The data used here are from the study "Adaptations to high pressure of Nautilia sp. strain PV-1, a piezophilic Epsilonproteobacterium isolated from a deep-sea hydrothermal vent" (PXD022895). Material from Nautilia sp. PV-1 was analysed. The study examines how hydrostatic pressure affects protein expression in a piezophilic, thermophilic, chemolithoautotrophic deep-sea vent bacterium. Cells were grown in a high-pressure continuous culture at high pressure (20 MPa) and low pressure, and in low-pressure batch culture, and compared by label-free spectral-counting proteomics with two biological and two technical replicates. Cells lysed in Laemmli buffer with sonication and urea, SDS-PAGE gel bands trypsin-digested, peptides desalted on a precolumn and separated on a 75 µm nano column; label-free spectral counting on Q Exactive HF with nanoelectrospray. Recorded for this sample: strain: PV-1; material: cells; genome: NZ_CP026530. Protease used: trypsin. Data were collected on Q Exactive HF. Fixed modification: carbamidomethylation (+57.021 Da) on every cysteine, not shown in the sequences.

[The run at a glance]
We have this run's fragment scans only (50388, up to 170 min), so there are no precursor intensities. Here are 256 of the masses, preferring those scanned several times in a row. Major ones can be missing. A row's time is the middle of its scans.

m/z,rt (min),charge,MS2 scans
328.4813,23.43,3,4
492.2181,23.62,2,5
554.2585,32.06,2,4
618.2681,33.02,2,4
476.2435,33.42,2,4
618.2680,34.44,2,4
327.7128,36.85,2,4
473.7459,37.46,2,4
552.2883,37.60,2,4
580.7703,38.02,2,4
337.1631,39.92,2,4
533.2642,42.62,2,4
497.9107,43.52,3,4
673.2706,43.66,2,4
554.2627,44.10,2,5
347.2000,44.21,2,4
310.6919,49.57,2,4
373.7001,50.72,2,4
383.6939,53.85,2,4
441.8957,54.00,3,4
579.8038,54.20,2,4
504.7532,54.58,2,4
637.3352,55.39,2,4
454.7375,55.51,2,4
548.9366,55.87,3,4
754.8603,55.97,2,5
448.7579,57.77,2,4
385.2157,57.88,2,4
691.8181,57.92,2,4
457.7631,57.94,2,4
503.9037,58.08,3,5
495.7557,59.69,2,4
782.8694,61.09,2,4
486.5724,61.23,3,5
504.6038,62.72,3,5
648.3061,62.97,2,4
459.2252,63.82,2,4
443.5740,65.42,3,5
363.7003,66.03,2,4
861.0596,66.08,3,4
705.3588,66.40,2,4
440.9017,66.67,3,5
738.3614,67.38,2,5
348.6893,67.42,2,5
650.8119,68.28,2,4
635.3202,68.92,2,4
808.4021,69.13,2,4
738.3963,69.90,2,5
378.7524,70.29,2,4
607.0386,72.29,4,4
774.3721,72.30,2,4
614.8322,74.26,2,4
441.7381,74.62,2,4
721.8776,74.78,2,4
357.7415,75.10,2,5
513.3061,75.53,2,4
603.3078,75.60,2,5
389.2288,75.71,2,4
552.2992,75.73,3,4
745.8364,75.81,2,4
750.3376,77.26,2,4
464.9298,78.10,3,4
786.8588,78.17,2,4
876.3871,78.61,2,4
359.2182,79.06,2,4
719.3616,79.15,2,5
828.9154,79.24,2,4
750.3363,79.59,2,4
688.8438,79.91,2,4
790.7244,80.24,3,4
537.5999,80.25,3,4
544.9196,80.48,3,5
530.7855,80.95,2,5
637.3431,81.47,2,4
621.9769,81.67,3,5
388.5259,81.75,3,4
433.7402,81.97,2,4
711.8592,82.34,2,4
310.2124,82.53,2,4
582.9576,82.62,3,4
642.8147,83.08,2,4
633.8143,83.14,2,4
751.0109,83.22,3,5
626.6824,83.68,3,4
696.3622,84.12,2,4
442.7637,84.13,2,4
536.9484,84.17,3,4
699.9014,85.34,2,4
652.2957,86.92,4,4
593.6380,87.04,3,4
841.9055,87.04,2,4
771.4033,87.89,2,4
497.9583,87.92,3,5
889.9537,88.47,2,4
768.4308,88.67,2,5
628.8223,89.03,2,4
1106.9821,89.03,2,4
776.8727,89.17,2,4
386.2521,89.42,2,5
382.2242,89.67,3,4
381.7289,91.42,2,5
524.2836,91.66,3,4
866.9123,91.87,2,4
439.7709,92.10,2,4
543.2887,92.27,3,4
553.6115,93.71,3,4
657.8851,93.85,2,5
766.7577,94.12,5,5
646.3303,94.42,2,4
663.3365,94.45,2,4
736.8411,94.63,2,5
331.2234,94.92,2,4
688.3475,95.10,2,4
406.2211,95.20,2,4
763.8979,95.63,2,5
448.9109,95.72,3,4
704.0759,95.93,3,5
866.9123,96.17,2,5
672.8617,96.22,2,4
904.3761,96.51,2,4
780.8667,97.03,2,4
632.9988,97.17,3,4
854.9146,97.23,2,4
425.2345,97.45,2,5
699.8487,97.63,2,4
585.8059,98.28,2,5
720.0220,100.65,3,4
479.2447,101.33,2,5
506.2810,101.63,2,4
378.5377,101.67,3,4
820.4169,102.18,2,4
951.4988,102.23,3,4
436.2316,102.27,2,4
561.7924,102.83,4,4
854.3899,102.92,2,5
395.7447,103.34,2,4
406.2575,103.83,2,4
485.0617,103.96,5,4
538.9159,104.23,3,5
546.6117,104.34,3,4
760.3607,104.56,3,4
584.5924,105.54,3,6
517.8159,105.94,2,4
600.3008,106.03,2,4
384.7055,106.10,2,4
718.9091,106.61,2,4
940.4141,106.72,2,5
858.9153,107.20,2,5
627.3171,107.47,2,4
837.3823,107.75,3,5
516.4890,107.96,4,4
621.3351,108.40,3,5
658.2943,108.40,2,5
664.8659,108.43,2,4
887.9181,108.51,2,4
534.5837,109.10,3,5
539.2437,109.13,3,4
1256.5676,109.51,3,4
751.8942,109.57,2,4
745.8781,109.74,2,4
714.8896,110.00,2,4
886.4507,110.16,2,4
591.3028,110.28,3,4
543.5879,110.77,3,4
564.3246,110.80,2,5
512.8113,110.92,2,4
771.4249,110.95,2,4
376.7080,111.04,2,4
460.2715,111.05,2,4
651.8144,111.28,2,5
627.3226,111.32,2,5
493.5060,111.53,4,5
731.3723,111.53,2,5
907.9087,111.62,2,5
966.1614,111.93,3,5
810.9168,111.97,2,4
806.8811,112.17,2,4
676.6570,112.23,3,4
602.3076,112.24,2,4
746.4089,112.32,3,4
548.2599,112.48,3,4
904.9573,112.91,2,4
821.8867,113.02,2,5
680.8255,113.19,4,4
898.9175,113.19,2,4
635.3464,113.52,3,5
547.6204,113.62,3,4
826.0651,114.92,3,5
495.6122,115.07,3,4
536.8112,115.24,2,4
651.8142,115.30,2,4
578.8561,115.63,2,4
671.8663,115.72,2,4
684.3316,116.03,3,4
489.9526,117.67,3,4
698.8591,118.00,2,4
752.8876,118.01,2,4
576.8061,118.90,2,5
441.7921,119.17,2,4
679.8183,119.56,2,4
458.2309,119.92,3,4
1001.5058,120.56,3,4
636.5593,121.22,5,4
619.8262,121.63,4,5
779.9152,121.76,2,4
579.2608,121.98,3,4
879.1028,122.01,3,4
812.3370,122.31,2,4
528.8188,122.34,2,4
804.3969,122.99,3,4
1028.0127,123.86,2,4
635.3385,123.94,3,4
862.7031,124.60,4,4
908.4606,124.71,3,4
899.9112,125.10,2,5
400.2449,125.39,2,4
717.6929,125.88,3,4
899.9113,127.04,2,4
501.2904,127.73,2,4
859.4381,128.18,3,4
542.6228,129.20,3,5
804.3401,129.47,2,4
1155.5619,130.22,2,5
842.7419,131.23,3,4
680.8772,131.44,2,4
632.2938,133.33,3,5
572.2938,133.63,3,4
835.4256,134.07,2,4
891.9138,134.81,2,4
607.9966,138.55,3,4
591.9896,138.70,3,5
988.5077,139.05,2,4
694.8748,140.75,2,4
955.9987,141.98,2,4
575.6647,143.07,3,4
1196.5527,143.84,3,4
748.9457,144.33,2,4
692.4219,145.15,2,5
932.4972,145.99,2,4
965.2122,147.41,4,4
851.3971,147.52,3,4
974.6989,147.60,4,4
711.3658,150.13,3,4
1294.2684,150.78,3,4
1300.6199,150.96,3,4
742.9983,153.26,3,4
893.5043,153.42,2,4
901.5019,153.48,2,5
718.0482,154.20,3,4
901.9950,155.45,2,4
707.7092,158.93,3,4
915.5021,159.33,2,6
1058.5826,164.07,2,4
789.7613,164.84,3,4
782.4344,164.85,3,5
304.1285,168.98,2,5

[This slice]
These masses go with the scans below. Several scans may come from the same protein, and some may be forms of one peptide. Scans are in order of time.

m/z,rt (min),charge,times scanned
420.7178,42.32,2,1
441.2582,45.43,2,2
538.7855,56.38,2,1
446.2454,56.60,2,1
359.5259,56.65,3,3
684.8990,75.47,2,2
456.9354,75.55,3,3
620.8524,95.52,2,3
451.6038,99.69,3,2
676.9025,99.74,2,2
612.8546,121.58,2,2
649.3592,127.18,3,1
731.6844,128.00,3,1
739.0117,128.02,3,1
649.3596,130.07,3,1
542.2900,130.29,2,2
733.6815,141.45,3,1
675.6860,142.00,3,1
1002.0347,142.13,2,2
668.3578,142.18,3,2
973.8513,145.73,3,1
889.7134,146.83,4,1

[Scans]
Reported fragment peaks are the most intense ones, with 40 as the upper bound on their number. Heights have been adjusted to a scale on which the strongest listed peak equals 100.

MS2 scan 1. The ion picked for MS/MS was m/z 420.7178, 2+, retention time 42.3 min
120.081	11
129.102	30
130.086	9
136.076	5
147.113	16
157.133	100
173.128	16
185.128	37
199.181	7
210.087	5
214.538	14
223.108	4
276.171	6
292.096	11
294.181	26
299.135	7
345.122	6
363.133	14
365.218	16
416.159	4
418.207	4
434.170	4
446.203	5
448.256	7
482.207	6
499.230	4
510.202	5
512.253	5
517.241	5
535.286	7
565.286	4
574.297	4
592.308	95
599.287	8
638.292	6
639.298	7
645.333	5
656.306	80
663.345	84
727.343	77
Likeliest peptide: LAGSM[Oxidation]AFK [0.99]
Source protein: Elongation factor G (fusA, B9L7K0, Nautilia profundicola)
Explained peaks: {"a2": 157.133, "y6-CH4SO": 592.308, "y7-CH4SO": 663.345, "y6": 656.306, "y7": 727.343, "b2": 185.128, "y1-H2O": 129.102, "y2": 294.181, "y3": 365.218, "y1": 147.113, "int AGSM[Oxidation]": 363.133, "imm F": 120.081, "int GSM[Oxidation]": 292.096, "y1-NH3": 130.086, "y5": 599.287, "y4-CH4SO": 448.256, "y5-CH4SO": 535.286, "y6-H2O": 638.292, "y2-H2O": 276.171, "y4": 512.253}

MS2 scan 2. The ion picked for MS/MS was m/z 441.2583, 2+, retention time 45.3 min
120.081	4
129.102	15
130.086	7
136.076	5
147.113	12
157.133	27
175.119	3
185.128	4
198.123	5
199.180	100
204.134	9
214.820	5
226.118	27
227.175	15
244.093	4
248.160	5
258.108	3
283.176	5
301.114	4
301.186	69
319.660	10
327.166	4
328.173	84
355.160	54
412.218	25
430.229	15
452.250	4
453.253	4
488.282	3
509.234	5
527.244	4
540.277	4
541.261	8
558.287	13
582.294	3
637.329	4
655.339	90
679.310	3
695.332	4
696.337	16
Likeliest peptide: LIPQEPGK [0.99]
Source protein: Elongation factor G (fusA, B9L7K0, Nautilia profundicola)
Explained peaks: {"a2": 199.180, "y6": 655.339, "y6++": 328.173, "y3": 301.186, "int PQE": 355.160, "int PQ": 226.118, "y4-H2O": 412.218, "b2": 227.175, "y1-H2O": 129.102, "y4": 430.229, "y5": 558.287, "y1": 147.113, "y6-NH3++": 319.660, "y2": 204.134, "y5-NH3": 541.261, "y1-NH3": 130.086, "int PQ-CO": 198.123, "y3-H2O": 283.176, "int PQEPG": 509.234, "y5-H2O": 540.277, "y6-H2O": 637.329, "int QE": 258.108}

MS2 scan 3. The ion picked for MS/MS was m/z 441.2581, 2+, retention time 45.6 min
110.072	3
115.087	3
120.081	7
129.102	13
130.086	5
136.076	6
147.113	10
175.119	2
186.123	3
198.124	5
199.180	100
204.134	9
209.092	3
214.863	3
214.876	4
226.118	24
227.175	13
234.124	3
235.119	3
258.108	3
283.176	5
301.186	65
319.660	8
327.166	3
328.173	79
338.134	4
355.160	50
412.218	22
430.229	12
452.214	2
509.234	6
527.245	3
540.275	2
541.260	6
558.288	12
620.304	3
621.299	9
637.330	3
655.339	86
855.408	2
The same precursor as scan 2 and at about the same time. Recurring here: that scan's b2, y1, y2, y3, y4, y5, y6 and y6++.
Likeliest peptide: LIPQEPGK [0.99]
Source protein: Elongation factor G (fusA, B9L7K0, Nautilia profundicola)
Explained peaks: {"a2": 199.180, "y6": 655.339, "y6++": 328.173, "y3": 301.186, "int PQE": 355.160, "int PQ": 226.118, "y4-H2O": 412.218, "y1-H2O": 129.102, "b2": 227.175, "y5": 558.288, "y4": 430.229, "y1": 147.113, "y2": 204.134, "y6-NH3++": 319.660, "y5-NH3": 541.260, "int PQEPG": 509.234, "y1-NH3": 130.086, "y3-H2O": 283.176, "int PQ-CO": 198.124, "y2-H2O": 186.123, "int QE": 258.108, "y6-H2O": 637.330, "int PQEP": 452.214, "y5-H2O": 540.275}

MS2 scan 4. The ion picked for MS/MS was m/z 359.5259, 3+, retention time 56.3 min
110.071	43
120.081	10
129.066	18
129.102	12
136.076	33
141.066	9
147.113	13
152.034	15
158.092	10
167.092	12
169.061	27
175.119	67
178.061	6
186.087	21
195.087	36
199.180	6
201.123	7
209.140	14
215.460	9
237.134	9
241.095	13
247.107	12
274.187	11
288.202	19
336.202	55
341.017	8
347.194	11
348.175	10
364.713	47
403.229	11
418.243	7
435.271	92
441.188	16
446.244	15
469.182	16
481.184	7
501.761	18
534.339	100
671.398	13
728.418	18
Likeliest peptide: GQYGHVFIR [0.99]
Source protein: Elongation factor G (fusA, B9L7K0, Nautilia profundicola)
Explained peaks: {"y4": 534.339, "y3": 435.271, "y1": 175.119, "y5++": 336.202, "y6++": 364.713, "imm H": 110.071, "int GH": 195.087, "imm Y": 136.076, "b2-NH3": 169.061, "b2": 186.087, "y2": 288.202, "y6": 728.418, "y8-NH3++": 501.761, "y7++": 446.244, "int HV-CO": 209.140, "y5": 671.398, "int GH-CO": 167.092, "imm F": 120.081, "a2": 158.092, "int HV": 237.134, "y3-NH3": 418.243}

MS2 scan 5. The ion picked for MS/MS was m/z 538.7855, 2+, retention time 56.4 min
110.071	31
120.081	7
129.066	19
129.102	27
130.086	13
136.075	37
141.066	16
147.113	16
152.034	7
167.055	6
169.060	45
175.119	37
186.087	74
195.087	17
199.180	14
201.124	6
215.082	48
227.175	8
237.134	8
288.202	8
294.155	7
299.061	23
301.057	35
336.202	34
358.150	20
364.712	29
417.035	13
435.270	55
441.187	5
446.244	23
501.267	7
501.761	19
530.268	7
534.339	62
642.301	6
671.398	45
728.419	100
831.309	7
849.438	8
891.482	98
Same neutral mass as scan 4, at another charge and at about the same time. Shared peaks include that scan's y2, y3, y4, y5, y5++, y6, y6++ and y7++.
Likeliest peptide: GQYGHVFIR [0.99]
Source protein: Elongation factor G (fusA, B9L7K0, Nautilia profundicola)
Explained peaks: {"y6": 728.419, "y7": 891.482, "b2": 186.087, "y4": 534.339, "y3": 435.270, "y5": 671.398, "b2-NH3": 169.060, "y1": 175.119, "imm Y": 136.075, "y5++": 336.202, "imm H": 110.071, "y6++": 364.712, "y7++": 446.244, "int YGH": 358.150, "y8-NH3++": 501.761, "int GH": 195.087, "int HV": 237.134, "y2": 288.202, "precursor-NH3++": 530.268, "int GHV": 294.155, "imm F": 120.081, "b6": 642.301}

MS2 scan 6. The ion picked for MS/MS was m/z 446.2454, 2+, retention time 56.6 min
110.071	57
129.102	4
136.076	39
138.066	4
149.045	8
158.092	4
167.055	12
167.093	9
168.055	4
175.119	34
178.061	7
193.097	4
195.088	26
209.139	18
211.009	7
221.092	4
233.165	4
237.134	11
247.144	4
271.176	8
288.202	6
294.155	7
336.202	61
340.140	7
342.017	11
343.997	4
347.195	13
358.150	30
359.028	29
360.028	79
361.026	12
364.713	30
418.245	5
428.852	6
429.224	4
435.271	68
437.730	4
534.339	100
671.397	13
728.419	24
Against scan 4, the neutral mass is about 185.08 Da lighter. Recurring here: scan 4's y1, y2, y3, y4, y5, y5++, y6 and y6++.
Likeliest peptide: YGHVFIR [0.99]
Source protein: Elongation factor G (fusA, B9L7K0, Nautilia profundicola)
Explained peaks: {"y4": 534.339, "y3": 435.271, "y5++": 336.202, "imm H": 110.071, "imm Y": 136.076, "y1": 175.119, "y6++": 364.713, "b3": 358.150, "int GH": 195.088, "y6": 728.419, "int HV-CO": 209.139, "y5": 671.397, "int HV": 237.134, "int GH-CO": 167.093, "y2-NH3": 271.176, "int GHV": 294.155, "b3-H2O": 340.140, "y2": 288.202, "y3-NH3": 418.245, "y1-NH3": 158.092, "int VF": 247.144, "precursor-NH3++": 437.730, "b2": 221.092, "a2": 193.097}

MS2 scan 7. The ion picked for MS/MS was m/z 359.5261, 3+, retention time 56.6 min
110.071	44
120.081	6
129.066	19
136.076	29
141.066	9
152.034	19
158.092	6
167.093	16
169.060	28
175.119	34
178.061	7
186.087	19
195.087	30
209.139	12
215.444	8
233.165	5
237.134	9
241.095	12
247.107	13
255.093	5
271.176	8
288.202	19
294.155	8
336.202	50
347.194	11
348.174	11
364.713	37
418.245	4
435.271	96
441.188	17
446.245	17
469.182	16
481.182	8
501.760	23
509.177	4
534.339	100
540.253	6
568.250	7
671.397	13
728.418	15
Same neutral mass as scan 5, in a different charge state and at about the same time. The peaks in common include that scan's y2, y3, y4, y5, y5++, y6, y6++ and y7++.
Likeliest peptide: GQYGHVFIR [0.99]
Source protein: Elongation factor G (fusA, B9L7K0, Nautilia profundicola)
Explained peaks: {"y4": 534.339, "y3": 435.271, "y5++": 336.202, "imm H": 110.071, "y6++": 364.713, "y1": 175.119, "int GH": 195.087, "imm Y": 136.076, "b2-NH3": 169.060, "y8-NH3++": 501.760, "b2": 186.087, "y2": 288.202, "y7++": 446.245, "int GH-CO": 167.093, "y6": 728.418, "y5": 671.397, "int HV-CO": 209.139, "int HV": 237.134, "y2-NH3": 271.176, "int GHV": 294.155, "imm F": 120.081, "a2": 158.092, "y3-NH3": 418.245}

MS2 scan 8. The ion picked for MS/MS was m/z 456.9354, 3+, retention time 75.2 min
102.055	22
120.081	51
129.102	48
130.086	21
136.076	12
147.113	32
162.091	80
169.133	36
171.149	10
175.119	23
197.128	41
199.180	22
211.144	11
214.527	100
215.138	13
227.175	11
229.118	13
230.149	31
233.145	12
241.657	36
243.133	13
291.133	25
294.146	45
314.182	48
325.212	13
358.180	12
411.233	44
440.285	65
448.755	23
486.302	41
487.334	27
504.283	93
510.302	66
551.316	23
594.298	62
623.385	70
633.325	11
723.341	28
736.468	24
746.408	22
Likeliest peptide: KANPVILEPIM[Oxidation]K [0.99]
Source protein: Elongation factor G (fusA, B9L7K0, Nautilia profundicola)
Explained peaks: {"y4": 504.283, "b6": 623.385, "b5": 510.302, "y4-CH4SO": 440.285, "y1-H2O": 129.102, "b3": 314.182, "y2": 294.146, "b4": 411.233, "y1": 147.113, "y2-CH4SO": 230.149, "b7": 736.468, "y6": 746.408, "imm E": 102.055, "y1-NH3": 130.086, "int PIM[Oxidation]": 358.180, "y5": 633.325}

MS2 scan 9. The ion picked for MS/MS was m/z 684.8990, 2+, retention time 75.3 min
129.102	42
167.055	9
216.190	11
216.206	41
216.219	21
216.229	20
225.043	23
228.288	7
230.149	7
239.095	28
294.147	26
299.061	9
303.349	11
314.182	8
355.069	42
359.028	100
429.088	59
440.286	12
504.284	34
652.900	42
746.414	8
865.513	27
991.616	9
The same neutral mass as scan 8, in a different charge state and at about the same time. Shared peaks include scan 8's b3, y2, y4 and y6.
Likeliest peptide: KANPVILEPIM[Oxidation]K [0.90]
Source protein: Elongation factor G (fusA, B9L7K0, Nautilia profundicola)
Explained peaks: {"y1-H2O": 129.102, "precursor-CH4SO++": 652.900, "y4": 504.284, "b8": 865.513, "y2": 294.147, "y4-CH4SO": 440.286, "y9-CH4SO": 991.616, "b3": 314.182, "y6": 746.414, "y2-CH4SO": 230.149}

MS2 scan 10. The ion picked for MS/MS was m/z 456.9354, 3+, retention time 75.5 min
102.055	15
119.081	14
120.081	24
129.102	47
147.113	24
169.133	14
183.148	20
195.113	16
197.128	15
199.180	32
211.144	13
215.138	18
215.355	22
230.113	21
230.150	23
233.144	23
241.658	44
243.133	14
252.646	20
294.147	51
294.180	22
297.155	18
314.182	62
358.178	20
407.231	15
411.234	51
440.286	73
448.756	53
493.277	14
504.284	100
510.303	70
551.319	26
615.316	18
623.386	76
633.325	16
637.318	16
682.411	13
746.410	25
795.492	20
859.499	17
The same precursor as scan 8 and at about the same time. Recurring here: that scan's b4, b5, b6, y1, y2, y4, y5 and y6.
Likeliest peptide: KANPVILEPIM[Oxidation]K [0.99]
Source protein: Elongation factor G (fusA, B9L7K0, Nautilia profundicola)
Explained peaks: {"y4": 504.284, "b6": 623.386, "y4-CH4SO": 440.286, "b5": 510.303, "b3": 314.182, "y2": 294.147, "b4": 411.234, "y1-H2O": 129.102, "y6": 746.410, "y1": 147.113, "y2-CH4SO": 230.150, "y4++": 252.646, "y7-CH4SO": 795.492, "int PIM[Oxidation]": 358.178, "int PI-CO": 183.148, "int LE-CO": 215.138, "y5-H2O": 615.316, "b3-NH3": 297.155, "y7": 859.499, "y5": 633.325, "imm E": 102.055, "int PV": 197.128, "y3": 407.231, "int PV-CO": 169.133, "int LE": 243.133, "b5-NH3": 493.277, "int PI": 211.144, "y6-CH4SO": 682.411}

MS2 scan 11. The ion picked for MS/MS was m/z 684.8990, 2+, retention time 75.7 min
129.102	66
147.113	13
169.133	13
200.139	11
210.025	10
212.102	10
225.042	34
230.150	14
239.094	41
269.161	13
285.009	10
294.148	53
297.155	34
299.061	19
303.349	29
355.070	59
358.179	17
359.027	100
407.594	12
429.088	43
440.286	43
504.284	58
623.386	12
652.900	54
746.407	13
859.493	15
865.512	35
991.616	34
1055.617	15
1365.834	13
Same precursor as scan 9 and at about the same time. The peaks in common include that scan's b8, y2, y4 and y6.
Likeliest peptide: KANPVILEPIM[Oxidation]K [0.99]
Source protein: Elongation factor G (fusA, B9L7K0, Nautilia profundicola)
Explained peaks: {"y1-H2O": 129.102, "y4": 504.284, "precursor-CH4SO++": 652.900, "y2": 294.148, "y4-CH4SO": 440.286, "b8": 865.512, "b3-NH3": 297.155, "y9-CH4SO": 991.616, "int PIM[Oxidation]": 358.179, "y7": 859.493, "y9": 1055.617, "y2-CH4SO": 230.150, "y1": 147.113, "y6": 746.407, "b6": 623.386, "b2": 200.139}

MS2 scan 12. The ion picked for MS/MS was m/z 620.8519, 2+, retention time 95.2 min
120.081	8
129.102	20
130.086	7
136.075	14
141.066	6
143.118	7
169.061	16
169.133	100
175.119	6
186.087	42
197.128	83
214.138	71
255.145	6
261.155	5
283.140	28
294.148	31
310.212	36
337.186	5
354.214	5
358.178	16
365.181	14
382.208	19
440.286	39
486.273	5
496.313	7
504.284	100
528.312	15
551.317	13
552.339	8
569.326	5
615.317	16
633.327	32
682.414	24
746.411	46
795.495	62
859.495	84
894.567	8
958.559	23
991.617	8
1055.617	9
Against scan 9, the neutral mass is about 128.09 Da lighter. The peaks in common include that scan's y2, y4 and y6. Moved by the same mass: that scan's b3 to 186.087 (b2 here).
Likeliest peptide: ANPVILEPIM[Oxidation]K [0.99]
Source protein: Elongation factor G (fusA, B9L7K0, Nautilia profundicola)
Explained peaks: {"y4": 504.284, "int PV-CO": 169.133, "y7": 859.495, "int PV": 197.128, "y7-CH4SO": 795.495, "y6": 746.411, "b2": 186.087, "y4-CH4SO": 440.286, "int PVI": 310.212, "y5": 633.327, "y2": 294.148, "b3": 283.140, "y6-CH4SO": 682.414, "y8": 958.559, "y1-H2O": 129.102, "b4": 382.208, "b2-NH3": 169.061, "int PIM[Oxidation]": 358.178, "y5-H2O": 615.317, "y9++": 528.312, "b4-NH3": 365.181, "y9": 1055.617, "int PVILE": 552.339, "y9-CH4SO": 991.617, "y8-CH4SO": 894.567, "y9-CH4SO++": 496.313, "y1-NH3": 130.086, "a3": 255.145, "y4-H2O": 486.273, "y5-CH4SO": 569.326, "a4": 354.214}

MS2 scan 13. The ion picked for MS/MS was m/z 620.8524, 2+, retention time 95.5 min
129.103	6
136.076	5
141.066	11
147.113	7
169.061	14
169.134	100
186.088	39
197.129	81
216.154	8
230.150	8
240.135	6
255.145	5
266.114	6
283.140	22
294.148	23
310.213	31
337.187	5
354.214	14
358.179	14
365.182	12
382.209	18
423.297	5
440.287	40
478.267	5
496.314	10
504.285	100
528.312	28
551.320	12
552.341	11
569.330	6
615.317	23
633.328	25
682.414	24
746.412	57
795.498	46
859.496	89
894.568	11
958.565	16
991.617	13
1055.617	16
The same precursor as scan 12 and at about the same time. The peaks in common include scan 12's y2, y4, y5, y6, y7, y8, y9 and y9++.
Likeliest peptide: ANPVILEPIM[Oxidation]K [0.99]
Source protein: Elongation factor G (fusA, B9L7K0, Nautilia profundicola)
Explained peaks: {"y4": 504.285, "int PV-CO": 169.134, "y7": 859.496, "int PV": 197.129, "y6": 746.412, "y7-CH4SO": 795.498, "y4-CH4SO": 440.287, "b2": 186.088, "int PVI": 310.213, "y9++": 528.312, "y5": 633.328, "y6-CH4SO": 682.414, "y2": 294.148, "y5-H2O": 615.317, "b3": 283.140, "b4": 382.209, "y9": 1055.617, "y8": 958.565, "int PIM[Oxidation]": 358.179, "b2-NH3": 169.061, "a4": 354.214, "y9-CH4SO": 991.617, "b4-NH3": 365.182, "y8-CH4SO": 894.568, "int PVILE": 552.341, "y9-CH4SO++": 496.314, "y2-CH4SO": 230.150, "y1": 147.113, "y1-H2O": 129.103, "y5-CH4SO": 569.330, "b3-NH3": 266.114, "int PVIL": 423.297, "a3": 255.145, "b5-NH3": 478.267}

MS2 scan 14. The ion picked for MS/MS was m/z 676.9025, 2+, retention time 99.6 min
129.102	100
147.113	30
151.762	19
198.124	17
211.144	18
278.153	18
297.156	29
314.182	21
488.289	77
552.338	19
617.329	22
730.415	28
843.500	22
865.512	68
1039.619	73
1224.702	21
Relative to scan 9, the neutral mass is about 15.99 Da lighter. Shared peaks include scan 9's b3 and b8. Shifted by that mass: scan 9's y2 to 278.153, y4 to 488.289, y6 to 730.415.
Likeliest peptide: KANPVILEPIMK [0.99]
Source protein: Elongation factor G (fusA, B9L7K0, Nautilia profundicola)
Explained peaks: {"y1-H2O": 129.102, "y4": 488.289, "y9": 1039.619, "b8": 865.512, "y1": 147.113, "b3-NH3": 297.156, "y6": 730.415, "y5": 617.329, "y7": 843.500, "b3": 314.182, "y11": 1224.702, "int PVILE": 552.338, "y2": 278.153, "int PI": 211.144}

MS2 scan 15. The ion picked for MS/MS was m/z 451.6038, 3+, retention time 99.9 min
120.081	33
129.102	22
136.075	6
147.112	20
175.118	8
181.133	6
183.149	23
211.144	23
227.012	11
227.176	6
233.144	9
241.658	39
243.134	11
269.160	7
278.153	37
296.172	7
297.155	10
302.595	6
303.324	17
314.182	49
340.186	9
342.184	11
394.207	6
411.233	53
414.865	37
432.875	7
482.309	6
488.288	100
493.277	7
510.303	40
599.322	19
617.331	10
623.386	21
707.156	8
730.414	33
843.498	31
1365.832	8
Same neutral mass as scan 14, at another charge and at about the same time. The peaks in common include that scan's b3, y1, y2, y4, y5, y6 and y7.
Likeliest peptide: KANPVILEPIMK [0.99]
Source protein: Elongation factor G (fusA, B9L7K0, Nautilia profundicola)
Explained peaks: {"y4": 488.288, "b4": 411.233, "b3": 314.182, "b5": 510.303, "y2": 278.153, "y6": 730.414, "y7": 843.498, "int PI": 211.144, "int PI-CO": 183.149, "y1-H2O": 129.102, "b6": 623.386, "y1": 147.112, "y5-H2O": 599.322, "int LE": 243.134, "int PIM": 342.184, "y5": 617.331, "b3-NH3": 297.155, "int LEP": 340.186, "b3-H2O": 296.172, "b5-NH3": 493.277, "a5": 482.309, "int IL": 227.176, "b4-NH3": 394.207}

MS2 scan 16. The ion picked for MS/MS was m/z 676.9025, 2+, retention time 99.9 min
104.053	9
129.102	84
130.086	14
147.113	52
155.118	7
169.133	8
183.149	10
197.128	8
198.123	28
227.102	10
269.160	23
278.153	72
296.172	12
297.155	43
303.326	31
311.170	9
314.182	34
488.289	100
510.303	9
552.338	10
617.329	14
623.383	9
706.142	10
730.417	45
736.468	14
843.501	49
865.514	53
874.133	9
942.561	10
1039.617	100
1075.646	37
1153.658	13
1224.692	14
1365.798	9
Same precursor as scan 14 and at about the same time. The peaks in common include that scan's y1, y2, y4, y5, y6, y7, y9 and y11.
Likeliest peptide: KANPVILEPIMK [0.99]
Source protein: Elongation factor G (fusA, B9L7K0, Nautilia profundicola)
Explained peaks: {"y4": 488.289, "y9": 1039.617, "y1-H2O": 129.102, "y2": 278.153, "b8": 865.514, "y1": 147.113, "y7": 843.501, "y6": 730.417, "b3-NH3": 297.155, "b10": 1075.646, "b3": 314.182, "b7": 736.468, "y11": 1224.692, "y1-NH3": 130.086, "y5": 617.329, "y10": 1153.658, "b3-H2O": 296.172, "int PVILE": 552.338, "y8": 942.561, "int EP": 227.102, "imm M": 104.053, "int NPV": 311.170, "b5": 510.303, "b6": 623.383, "int PV": 197.128, "int PV-CO": 169.133}

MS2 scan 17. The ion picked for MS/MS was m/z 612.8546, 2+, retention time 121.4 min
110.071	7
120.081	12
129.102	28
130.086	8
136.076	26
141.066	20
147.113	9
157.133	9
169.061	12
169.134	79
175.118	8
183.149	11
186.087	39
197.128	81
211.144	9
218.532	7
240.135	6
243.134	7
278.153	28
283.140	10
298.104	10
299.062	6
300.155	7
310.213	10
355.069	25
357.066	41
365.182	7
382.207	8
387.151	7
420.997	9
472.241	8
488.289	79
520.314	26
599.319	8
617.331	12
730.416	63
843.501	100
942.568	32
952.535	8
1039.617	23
Relative to scan 12, the neutral mass is about 15.99 Da lighter. The peaks in common include that scan's b2, b3 and b4. Moved by the same mass: that scan's y2 to 278.153, y4 to 488.289, y5 to 617.331, y6 to 730.416, y7 to 843.501.
Likeliest peptide: ANPVILEPIMK [0.99]
Source protein: Elongation factor G (fusA, B9L7K0, Nautilia profundicola)
Explained peaks: {"y7": 843.501, "int PV": 197.128, "int PV-CO": 169.134, "y4": 488.289, "y6": 730.416, "b2": 186.087, "y8": 942.568, "y1-H2O": 129.102, "y2": 278.153, "y9++": 520.314, "y9": 1039.617, "b2-NH3": 169.061, "y5": 617.331, "int PI-CO": 183.149, "int PVI": 310.213, "b3": 283.140, "int PI": 211.144, "y1": 147.113, "y5-H2O": 599.319, "b4": 382.207, "y1-NH3": 130.086, "int LE": 243.134, "b4-NH3": 365.182}

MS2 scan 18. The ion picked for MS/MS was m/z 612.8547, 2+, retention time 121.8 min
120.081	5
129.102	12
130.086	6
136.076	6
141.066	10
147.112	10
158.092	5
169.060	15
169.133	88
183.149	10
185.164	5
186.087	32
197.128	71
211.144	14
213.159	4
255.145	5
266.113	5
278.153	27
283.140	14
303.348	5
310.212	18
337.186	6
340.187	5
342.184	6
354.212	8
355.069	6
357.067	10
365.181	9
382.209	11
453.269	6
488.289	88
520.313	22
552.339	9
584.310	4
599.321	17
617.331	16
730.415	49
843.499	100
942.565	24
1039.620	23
Same precursor as scan 17 and at about the same time. The peaks in common include that scan's y2, y4, y5, y6, y7, y8, y9 and y9++.
Likeliest peptide: ANPVILEPIMK [0.99]
Source protein: Elongation factor G (fusA, B9L7K0, Nautilia profundicola)
Explained peaks: {"y7": 843.499, "y4": 488.289, "int PV-CO": 169.133, "int PV": 197.128, "y6": 730.415, "b2": 186.087, "y2": 278.153, "y8": 942.565, "y9": 1039.620, "y9++": 520.313, "int PVI": 310.212, "y5-H2O": 599.321, "y5": 617.331, "b2-NH3": 169.060, "int PI": 211.144, "b3": 283.140, "y1-H2O": 129.102, "b4": 382.209, "y1": 147.112, "int PI-CO": 183.149, "int PVILE": 552.339, "b4-NH3": 365.181, "a4": 354.212, "int ILEP": 453.269, "int PIM": 342.184, "y1-NH3": 130.086, "int LEP": 340.187, "a2": 158.092, "int VI-CO": 185.164, "a3": 255.145, "b3-NH3": 266.113, "int VI": 213.159}

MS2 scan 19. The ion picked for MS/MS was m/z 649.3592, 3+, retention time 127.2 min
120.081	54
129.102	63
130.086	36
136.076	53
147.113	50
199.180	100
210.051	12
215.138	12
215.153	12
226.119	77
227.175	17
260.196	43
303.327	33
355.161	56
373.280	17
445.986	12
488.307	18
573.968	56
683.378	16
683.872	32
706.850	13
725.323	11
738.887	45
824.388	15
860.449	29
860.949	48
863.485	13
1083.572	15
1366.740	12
Relative to scan 2, this peptide measures about 1064.55 Da heavier. The peaks in common include scan 2's b2 and y1. Moved by the same mass, divided by the ion's charge: scan 2's y6++ to 860.449 (y15++ here).
Likeliest peptide: LIPQEPGKGYEFVDLIK [0.99]
Source protein: Elongation factor G (fusA, B9L7K0, Nautilia profundicola)
Explained peaks: {"a2": 199.180, "int PQ": 226.119, "y1-H2O": 129.102, "int PQE": 355.161, "y15+++": 573.968, "imm F": 120.081, "imm Y": 136.076, "y1": 147.113, "y15++ 13C": 860.949, "y13-H2O++": 738.887, "y2": 260.196, "y1-NH3": 130.086, "y15++": 860.449, "y4": 488.307, "b2": 227.175, "y3": 373.280, "y12++": 683.378, "b10": 1083.572}

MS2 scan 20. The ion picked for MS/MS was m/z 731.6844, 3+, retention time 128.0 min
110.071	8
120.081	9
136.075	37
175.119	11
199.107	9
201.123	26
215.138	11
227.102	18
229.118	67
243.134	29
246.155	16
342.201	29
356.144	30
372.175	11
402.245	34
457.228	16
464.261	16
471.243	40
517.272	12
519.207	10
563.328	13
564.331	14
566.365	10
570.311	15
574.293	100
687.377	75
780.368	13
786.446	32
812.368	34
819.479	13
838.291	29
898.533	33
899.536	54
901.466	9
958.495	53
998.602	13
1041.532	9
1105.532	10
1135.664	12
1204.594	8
Likeliest peptide: VEIEVPEEYM[Oxidation]GDVIGDINR [0.99]
Source protein: Elongation factor G (fusA, B9L7K0, Nautilia profundicola)
Explained peaks: {"y5": 574.293, "y6": 687.377, "b2": 229.118, "y9": 958.495, "b4": 471.243, "imm Y": 136.075, "y14++": 812.368, "y3": 402.245, "y7": 786.446, "int PEE": 356.144, "b3": 342.201, "int EI": 243.134, "a2": 201.123, "int PE": 227.102, "b5": 570.311, "y14-CH4SO++": 780.368, "y4": 517.272, "int EI-CO": 215.138, "y1": 175.119, "int EIE": 372.175, "y10": 1105.532, "int PEEY": 519.207, "int PE-CO": 199.107, "y8": 901.466, "y10-CH4SO": 1041.532, "y11-CH4SO": 1204.594}

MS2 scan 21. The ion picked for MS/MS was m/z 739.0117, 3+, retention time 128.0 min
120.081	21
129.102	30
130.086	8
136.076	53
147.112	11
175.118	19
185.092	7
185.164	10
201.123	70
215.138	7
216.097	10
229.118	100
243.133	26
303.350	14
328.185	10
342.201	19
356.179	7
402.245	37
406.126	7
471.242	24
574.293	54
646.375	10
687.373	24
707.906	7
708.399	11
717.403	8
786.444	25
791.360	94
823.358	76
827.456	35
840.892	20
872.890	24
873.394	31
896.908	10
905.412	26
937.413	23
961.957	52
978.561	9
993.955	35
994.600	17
Against scan 20, the neutral mass is about 21.98 Da heavier. The peaks in common include scan 20's b2, b3, b4, y1, y3, y5, y6 and y7. Moved by the same mass, divided by the ion's charge: that scan's y14++ to 823.358.
Likeliest peptide: VEIEVPEEYM[Oxidation]GDVIGDINR with a sodium ion in place of a proton (+21.982 Da) (unlocalised) [0.90]
Source protein: Elongation factor G (fusA, B9L7K0, Nautilia profundicola)
Explained peaks: {"b2": 229.118, "y14-CH4SO++": 791.360, "y14++": 823.358, "a2": 201.123, "y5": 574.293, "imm Y": 136.076, "y17-CH4SO++": 961.957, "y3": 402.245, "y17++": 993.955, "y15++ 13C": 873.394, "int EI": 243.133, "y16-CH4SO++": 905.412, "y7": 786.444, "y15++": 872.890, "y6": 687.373, "b4": 471.242, "y16++": 937.413, "y15-CH4SO++": 840.892, "b3": 342.201, "y1": 175.118, "int DVI": 328.185, "int EI-CO": 215.138}

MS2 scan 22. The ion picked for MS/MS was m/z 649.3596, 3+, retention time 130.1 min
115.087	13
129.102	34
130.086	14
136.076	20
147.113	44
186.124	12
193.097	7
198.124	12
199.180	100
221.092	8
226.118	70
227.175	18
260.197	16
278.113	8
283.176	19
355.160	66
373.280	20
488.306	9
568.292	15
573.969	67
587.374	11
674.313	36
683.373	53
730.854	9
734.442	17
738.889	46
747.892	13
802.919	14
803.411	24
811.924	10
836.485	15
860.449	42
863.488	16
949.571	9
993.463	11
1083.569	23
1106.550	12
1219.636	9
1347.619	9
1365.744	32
The same precursor as scan 19, but 3 min later. Recurring here: scan 19's b2, y1, y2, y3, y4, y12++, y15++ and y15+++.
Likeliest peptide: LIPQEPGKGYEFVDLIK [0.99]
Source protein: Elongation factor G (fusA, B9L7K0, Nautilia profundicola)
Explained peaks: {"a2": 199.180, "int PQ": 226.118, "y15+++": 573.969, "int PQE": 355.160, "y12++": 683.373, "y13-H2O++": 738.889, "y1": 147.113, "y15++": 860.449, "y1-H2O": 129.102, "y12": 1365.744, "y14-NH3++": 803.411, "imm Y": 136.076, "y3": 373.280, "int PGK": 283.176, "b2": 227.175, "y6": 734.442, "b8": 863.488, "y2": 260.197, "y14-H2O++": 802.919, "y1-NH3": 130.086, "y13++": 747.892, "int GK": 186.124, "int PQ-CO": 198.124, "y5": 587.374, "y14++": 811.924, "y4": 488.306, "int GY": 221.092, "int GY-CO": 193.097}

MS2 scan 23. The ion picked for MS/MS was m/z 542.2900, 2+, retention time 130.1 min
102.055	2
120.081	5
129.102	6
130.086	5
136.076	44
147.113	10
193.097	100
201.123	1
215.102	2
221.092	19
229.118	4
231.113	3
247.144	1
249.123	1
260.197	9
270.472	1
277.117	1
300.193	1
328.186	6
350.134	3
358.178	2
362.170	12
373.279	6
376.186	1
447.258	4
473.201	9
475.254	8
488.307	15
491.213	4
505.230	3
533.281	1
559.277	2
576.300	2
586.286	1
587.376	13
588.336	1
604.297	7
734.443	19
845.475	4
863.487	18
Relative to scan 19, the neutral mass is about 862.49 Da lighter. Recurring here: scan 19's y1, y2, y3 and y4.
Likeliest peptide: GYEFVDLIK [0.99]
Source protein: Elongation factor G (fusA, B9L7K0, Nautilia profundicola)
Explained peaks: {"a2": 193.097, "imm Y": 136.076, "y6": 734.443, "b2": 221.092, "y7": 863.487, "y4": 488.307, "y5": 587.376, "int FVD": 362.170, "y1": 147.113, "y2": 260.197, "int FVDL": 475.254, "y3": 373.279, "int VDL": 328.186, "y1-H2O": 129.102, "y1-NH3": 130.086, "imm F": 120.081, "int EFVD": 491.213, "y7-H2O": 845.475, "int DL": 229.118, "b3": 350.134, "imm E": 102.055, "int VD": 215.102, "int EFV-H2O": 358.178, "int FV": 247.144, "int EF-CO": 249.123, "int DL-CO": 201.123, "precursor-H2O++": 533.281, "int EFV": 376.186, "int EF": 277.117}

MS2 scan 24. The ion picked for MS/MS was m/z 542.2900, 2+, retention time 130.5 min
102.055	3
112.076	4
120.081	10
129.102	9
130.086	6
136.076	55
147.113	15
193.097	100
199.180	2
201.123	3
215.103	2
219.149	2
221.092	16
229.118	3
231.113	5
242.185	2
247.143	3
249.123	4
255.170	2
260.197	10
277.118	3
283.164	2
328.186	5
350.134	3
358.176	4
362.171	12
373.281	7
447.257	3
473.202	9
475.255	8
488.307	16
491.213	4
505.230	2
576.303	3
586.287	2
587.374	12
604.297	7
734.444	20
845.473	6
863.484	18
Same precursor as scan 23 and at about the same time. The peaks in common include that scan's b3, y1, y2, y3, y4, y5, y6 and y7.
Likeliest peptide: GYEFVDLIK [0.99]
Source protein: Elongation factor G (fusA, B9L7K0, Nautilia profundicola)
Explained peaks: {"a2": 193.097, "imm Y": 136.076, "y6": 734.444, "y7": 863.484, "b2": 221.092, "y4": 488.307, "y1": 147.113, "y5": 587.374, "int FVD": 362.171, "y2": 260.197, "imm F": 120.081, "y1-H2O": 129.102, "int FVDL": 475.255, "y3": 373.281, "y7-H2O": 845.473, "y1-NH3": 130.086, "int VDL": 328.186, "int EFVD": 491.213, "int EF-CO": 249.123, "imm E": 102.055, "int EF": 277.118, "b3": 350.134, "int DL": 229.118, "int FV": 247.143, "int DL-CO": 201.123, "int FV-CO": 219.149, "int VD": 215.103, "y2-H2O": 242.185}

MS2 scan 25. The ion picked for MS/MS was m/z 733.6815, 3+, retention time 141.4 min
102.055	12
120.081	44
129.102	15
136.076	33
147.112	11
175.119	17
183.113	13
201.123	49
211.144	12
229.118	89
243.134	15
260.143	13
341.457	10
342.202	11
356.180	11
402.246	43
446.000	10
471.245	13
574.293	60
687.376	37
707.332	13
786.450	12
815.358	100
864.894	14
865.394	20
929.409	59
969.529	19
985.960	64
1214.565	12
Against scan 21, the neutral mass is about 15.99 Da lighter. The peaks in common include scan 21's b2, b3, b4, y1, y3, y5, y6 and y7. Moved by the same mass, divided by the ion's charge: scan 21's y14++ to 815.358, y15++ to 864.894, y16++ to 929.409, y17++ to 985.960.
Likeliest peptide: VEIEVPEEYMGDVIGDINR with a sodium ion in place of a proton (+21.982 Da); the site is not settled [0.90]
Source protein: Elongation factor G (fusA, B9L7K0, Nautilia profundicola)
Explained peaks: {"y14++": 815.358, "b2": 229.118, "y17++": 985.960, "y5": 574.293, "y16++": 929.409, "a2": 201.123, "y3": 402.246, "y6": 687.376, "imm Y": 136.076, "y15++ 13C": 865.394, "y1": 175.119, "int EI": 243.134, "y15++": 864.894, "b4": 471.245, "y7": 786.450, "imm E": 102.055, "b3": 342.202}

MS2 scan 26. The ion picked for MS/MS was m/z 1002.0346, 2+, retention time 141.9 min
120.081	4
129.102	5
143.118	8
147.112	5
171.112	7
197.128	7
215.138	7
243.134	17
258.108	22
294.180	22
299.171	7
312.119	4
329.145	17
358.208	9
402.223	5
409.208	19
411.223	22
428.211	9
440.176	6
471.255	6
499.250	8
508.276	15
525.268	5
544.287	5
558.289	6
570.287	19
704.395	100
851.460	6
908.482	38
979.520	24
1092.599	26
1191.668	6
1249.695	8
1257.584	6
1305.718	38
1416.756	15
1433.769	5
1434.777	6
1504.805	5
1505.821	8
Likeliest peptide: GIQEAAQGGVLAGFPVVDFK [0.99]
Source protein: Elongation factor G (fusA, B9L7K0, Nautilia profundicola)
Explained peaks: {"y6": 704.395, "y13": 1305.718, "y8": 908.482, "y10": 1092.599, "y9": 979.520, "int PVVD": 411.223, "int QE": 258.108, "y2": 294.180, "b6": 570.287, "y3": 409.208, "int QEA": 329.145, "y4": 508.276, "y14-NH3": 1416.756, "b4": 428.211, "y15 13C": 1505.821, "b5": 499.250, "a2": 143.118, "b3": 299.171, "b2": 171.112, "int PV": 197.128, "int PVVDF": 558.289, "a5": 471.255, "y14 13C": 1434.777, "y7": 851.460, "y11": 1191.668, "y1": 147.112, "y14": 1433.769, "y15": 1504.805, "y1-H2O": 129.102, "imm F": 120.081}

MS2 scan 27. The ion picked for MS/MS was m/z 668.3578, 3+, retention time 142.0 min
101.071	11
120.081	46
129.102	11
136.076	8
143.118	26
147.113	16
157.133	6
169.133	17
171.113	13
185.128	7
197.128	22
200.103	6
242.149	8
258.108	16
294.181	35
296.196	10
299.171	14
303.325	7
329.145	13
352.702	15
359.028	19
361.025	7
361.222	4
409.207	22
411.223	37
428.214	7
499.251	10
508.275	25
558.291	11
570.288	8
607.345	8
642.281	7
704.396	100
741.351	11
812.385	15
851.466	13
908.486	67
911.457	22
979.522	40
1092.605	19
The same neutral mass as scan 26, at another charge and at about the same time. The peaks in common include that scan's y2, y3, y4, y6, y7, y8, y9 and y10.
Likeliest peptide: GIQEAAQGGVLAGFPVVDFK [0.99]
Source protein: Elongation factor G (fusA, B9L7K0, Nautilia profundicola)
Explained peaks: {"y6": 704.396, "y8": 908.486, "imm F": 120.081, "y9": 979.522, "int PVVD": 411.223, "y2": 294.181, "a2": 143.118, "y4": 508.275, "y3": 409.207, "int PV": 197.128, "b10": 911.457, "y10": 1092.605, "int PV-CO": 169.133, "y1": 147.113, "int QE": 258.108, "b9": 812.385, "y6++": 352.702, "b3": 299.171, "y7": 851.466, "b2": 171.113, "int QEA": 329.145, "int PVVDF": 558.291, "imm Q": 101.071, "y1-H2O": 129.102, "int PVV": 296.196, "b5": 499.251, "int IQ": 242.149, "b6": 570.288, "y5": 607.345, "b4": 428.214, "int LA": 185.128, "int LA-CO": 157.133, "int AQ": 200.103}

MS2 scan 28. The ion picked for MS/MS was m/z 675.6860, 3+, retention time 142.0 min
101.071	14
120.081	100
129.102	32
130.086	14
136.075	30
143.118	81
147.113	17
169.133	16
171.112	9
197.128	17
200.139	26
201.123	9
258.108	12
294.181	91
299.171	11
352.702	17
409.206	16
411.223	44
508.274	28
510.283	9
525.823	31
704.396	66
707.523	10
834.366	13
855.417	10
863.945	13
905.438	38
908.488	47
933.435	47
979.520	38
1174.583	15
Against scan 26, this peptide measures about 21.98 Da heavier. The peaks in common include that scan's b3, y1, y2, y3, y4, y6, y8 and y9.
Likeliest peptide: GIQEAAQGGVLAGFPVVDFK and a sodium ion in place of a proton (+21.982 Da), position not fixed by the fragments [0.90]
Source protein: Elongation factor G (fusA, B9L7K0, Nautilia profundicola)
Explained peaks: {"imm F": 120.081, "y2": 294.181, "a2": 143.118, "y6": 704.396, "y8": 908.488, "b10": 933.435, "int PVVD": 411.223, "y9": 979.520, "a10": 905.438, "y1-H2O": 129.102, "y4": 508.274, "y6++": 352.702, "int PV": 197.128, "y1": 147.113, "int PV-CO": 169.133, "y3": 409.206, "b13": 1174.583, "imm Q": 101.071, "y1-NH3": 130.086, "b9": 834.366, "y17++": 863.945, "b3": 299.171, "y17-NH3++": 855.417, "b2": 171.112}

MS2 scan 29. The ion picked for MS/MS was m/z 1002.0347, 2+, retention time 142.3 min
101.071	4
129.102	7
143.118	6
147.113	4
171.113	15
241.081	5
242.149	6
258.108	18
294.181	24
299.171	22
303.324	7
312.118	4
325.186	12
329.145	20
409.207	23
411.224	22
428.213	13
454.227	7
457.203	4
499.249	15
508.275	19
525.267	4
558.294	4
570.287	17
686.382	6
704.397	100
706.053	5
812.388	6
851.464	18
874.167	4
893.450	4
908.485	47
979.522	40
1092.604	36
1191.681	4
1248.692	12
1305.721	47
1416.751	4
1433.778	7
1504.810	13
Same precursor as scan 26 and at about the same time. Recurring here: that scan's y7, y8, y9, y10, y11, y13, y14 and y15.
Likeliest peptide: GIQEAAQGGVLAGFPVVDFK [0.99]
Source protein: Elongation factor G (fusA, B9L7K0, Nautilia profundicola)
Explained peaks: {"y6": 704.397, "y8": 908.485, "y13": 1305.721, "y9": 979.522, "y10": 1092.604, "y2": 294.181, "y3": 409.207, "int PVVD": 411.224, "b3": 299.171, "int QEA": 329.145, "y4": 508.275, "int QE": 258.108, "y7": 851.464, "b6": 570.287, "b5": 499.249, "b2": 171.113, "b4": 428.213, "y15": 1504.810, "y12": 1248.692, "y14": 1433.778, "y1-H2O": 129.102, "y6-H2O": 686.382, "a2": 143.118, "b9": 812.388, "int IQ": 242.149, "imm Q": 101.071, "y11": 1191.681, "y14-NH3": 1416.751, "y1": 147.113, "b10-H2O": 893.450, "int PVVDF": 558.294}

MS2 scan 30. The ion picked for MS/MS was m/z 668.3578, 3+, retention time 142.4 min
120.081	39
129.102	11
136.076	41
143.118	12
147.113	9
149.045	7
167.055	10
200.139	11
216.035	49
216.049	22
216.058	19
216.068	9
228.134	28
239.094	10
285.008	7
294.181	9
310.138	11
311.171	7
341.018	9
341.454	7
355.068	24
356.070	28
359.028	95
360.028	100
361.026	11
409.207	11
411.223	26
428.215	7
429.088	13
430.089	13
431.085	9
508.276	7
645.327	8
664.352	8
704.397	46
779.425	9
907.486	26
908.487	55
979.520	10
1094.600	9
The same precursor as scan 27 and at about the same time. Shared peaks include that scan's b4, y1, y2, y3, y4, y6, y8 and y9.
Likeliest peptide: GIQEAAQGGVLAGFPVVDFK [0.90]
Source protein: Elongation factor G (fusA, B9L7K0, Nautilia profundicola)
Explained peaks: {"y8": 908.487, "y6": 704.397, "imm F": 120.081, "int PVVD": 411.223, "a2": 143.118, "y1-H2O": 129.102, "y3": 409.207, "y9": 979.520, "y1": 147.113, "y2": 294.181, "y16-H2O++": 779.425, "b4": 428.215, "y4": 508.276}

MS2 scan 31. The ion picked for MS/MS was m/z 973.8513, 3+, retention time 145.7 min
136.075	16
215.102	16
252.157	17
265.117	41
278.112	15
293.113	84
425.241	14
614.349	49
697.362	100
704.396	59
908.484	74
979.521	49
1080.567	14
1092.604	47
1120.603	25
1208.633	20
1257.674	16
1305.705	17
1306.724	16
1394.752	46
Likeliest peptide: EYIPAVDKGIQEAAQGGVLAGFPVVDFK selected as M+1 [0.90]
Source protein: Elongation factor G (fusA, B9L7K0, Nautilia profundicola)
Explained peaks: {"b2": 293.113, "y8": 908.484, "y6": 704.396, "y9": 979.521, "y10": 1092.604, "a2": 265.117, "y24++": 1208.633, "y13": 1305.705, "imm Y": 136.075, "int VD": 215.102}

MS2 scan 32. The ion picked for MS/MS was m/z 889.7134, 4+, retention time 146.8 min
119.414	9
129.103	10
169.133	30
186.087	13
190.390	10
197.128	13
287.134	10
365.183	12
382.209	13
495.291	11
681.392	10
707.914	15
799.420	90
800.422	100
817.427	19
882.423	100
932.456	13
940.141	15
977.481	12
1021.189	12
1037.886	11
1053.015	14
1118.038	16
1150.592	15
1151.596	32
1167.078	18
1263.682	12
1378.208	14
Likeliest peptide: ANPVILEPIM[Oxidation]KVEIEVPEEYMGDVIGDINRR selected as M+1 [0.60]
Source protein: Elongation factor G (fusA, B9L7K0, Nautilia profundicola), if the peptide is right
Explained peaks: {"y15++": 882.423, "y20++": 1167.078, "y24+++": 940.141, "y18++": 1053.015, "b4": 382.209, "b2": 186.087, "b4-NH3": 365.183, "b5": 495.291}

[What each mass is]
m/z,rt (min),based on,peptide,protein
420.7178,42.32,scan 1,LAGSM[Oxidation]AFK,fusA
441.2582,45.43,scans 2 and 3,LIPQEPGK,fusA
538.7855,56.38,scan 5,GQYGHVFIR,fusA
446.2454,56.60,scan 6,YGHVFIR,fusA
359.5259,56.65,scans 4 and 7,GQYGHVFIR,fusA
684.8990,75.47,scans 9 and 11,KANPVILEPIM[Oxidation]K,fusA
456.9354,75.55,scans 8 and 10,KANPVILEPIM[Oxidation]K,fusA
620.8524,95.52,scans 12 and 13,ANPVILEPIM[Oxidation]K,fusA
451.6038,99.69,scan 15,KANPVILEPIMK,fusA
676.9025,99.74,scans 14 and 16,KANPVILEPIMK,fusA
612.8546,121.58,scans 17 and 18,ANPVILEPIMK,fusA
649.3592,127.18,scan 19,LIPQEPGKGYEFVDLIK,fusA
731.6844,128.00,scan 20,VEIEVPEEYM[Oxidation]GDVIGDINR,fusA
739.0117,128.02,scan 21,VEIEVPEEYM[Oxidation]GDVIGDINR with a sodium ion in place of a proton (+21.982 Da) (unlocalised),fusA
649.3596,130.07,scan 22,LIPQEPGKGYEFVDLIK,fusA
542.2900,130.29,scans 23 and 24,GYEFVDLIK,fusA
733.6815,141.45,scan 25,VEIEVPEEYMGDVIGDINR with a sodium ion in place of a proton (+21.982 Da) (unlocalised),fusA
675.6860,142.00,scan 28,"GIQEAAQGGVLAGFPVVDFK and a sodium ion in place of a proton (+21.982 Da), position not fixed by the fragments",fusA
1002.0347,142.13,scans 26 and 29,GIQEAAQGGVLAGFPVVDFK,fusA
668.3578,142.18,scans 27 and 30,GIQEAAQGGVLAGFPVVDFK,fusA
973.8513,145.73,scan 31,EYIPAVDKGIQEAAQGGVLAGFPVVDFK selected as M+1,fusA
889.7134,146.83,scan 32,ANPVILEPIM[Oxidation]KVEIEVPEEYMGDVIGDINRR selected as M+1 (uncertain),"fusA, if the peptide is right"

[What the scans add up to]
- Scans 1, 2, 3, 4, 5, 6, 7, 8, 9, 10, 11, 12, 13, 14, 15, 16, 17, 18, 19, 20, 21, 22, 23, 24, 25, 26, 27, 28, 29, 30 and 31: 11 peptides of Elongation factor G (fusA, B9L7K0, Nautilia profundicola). These scans cover residues 505-530, 537-564, 584-591 and 596-626 of its 693 residues. Scan 32 may belong here too.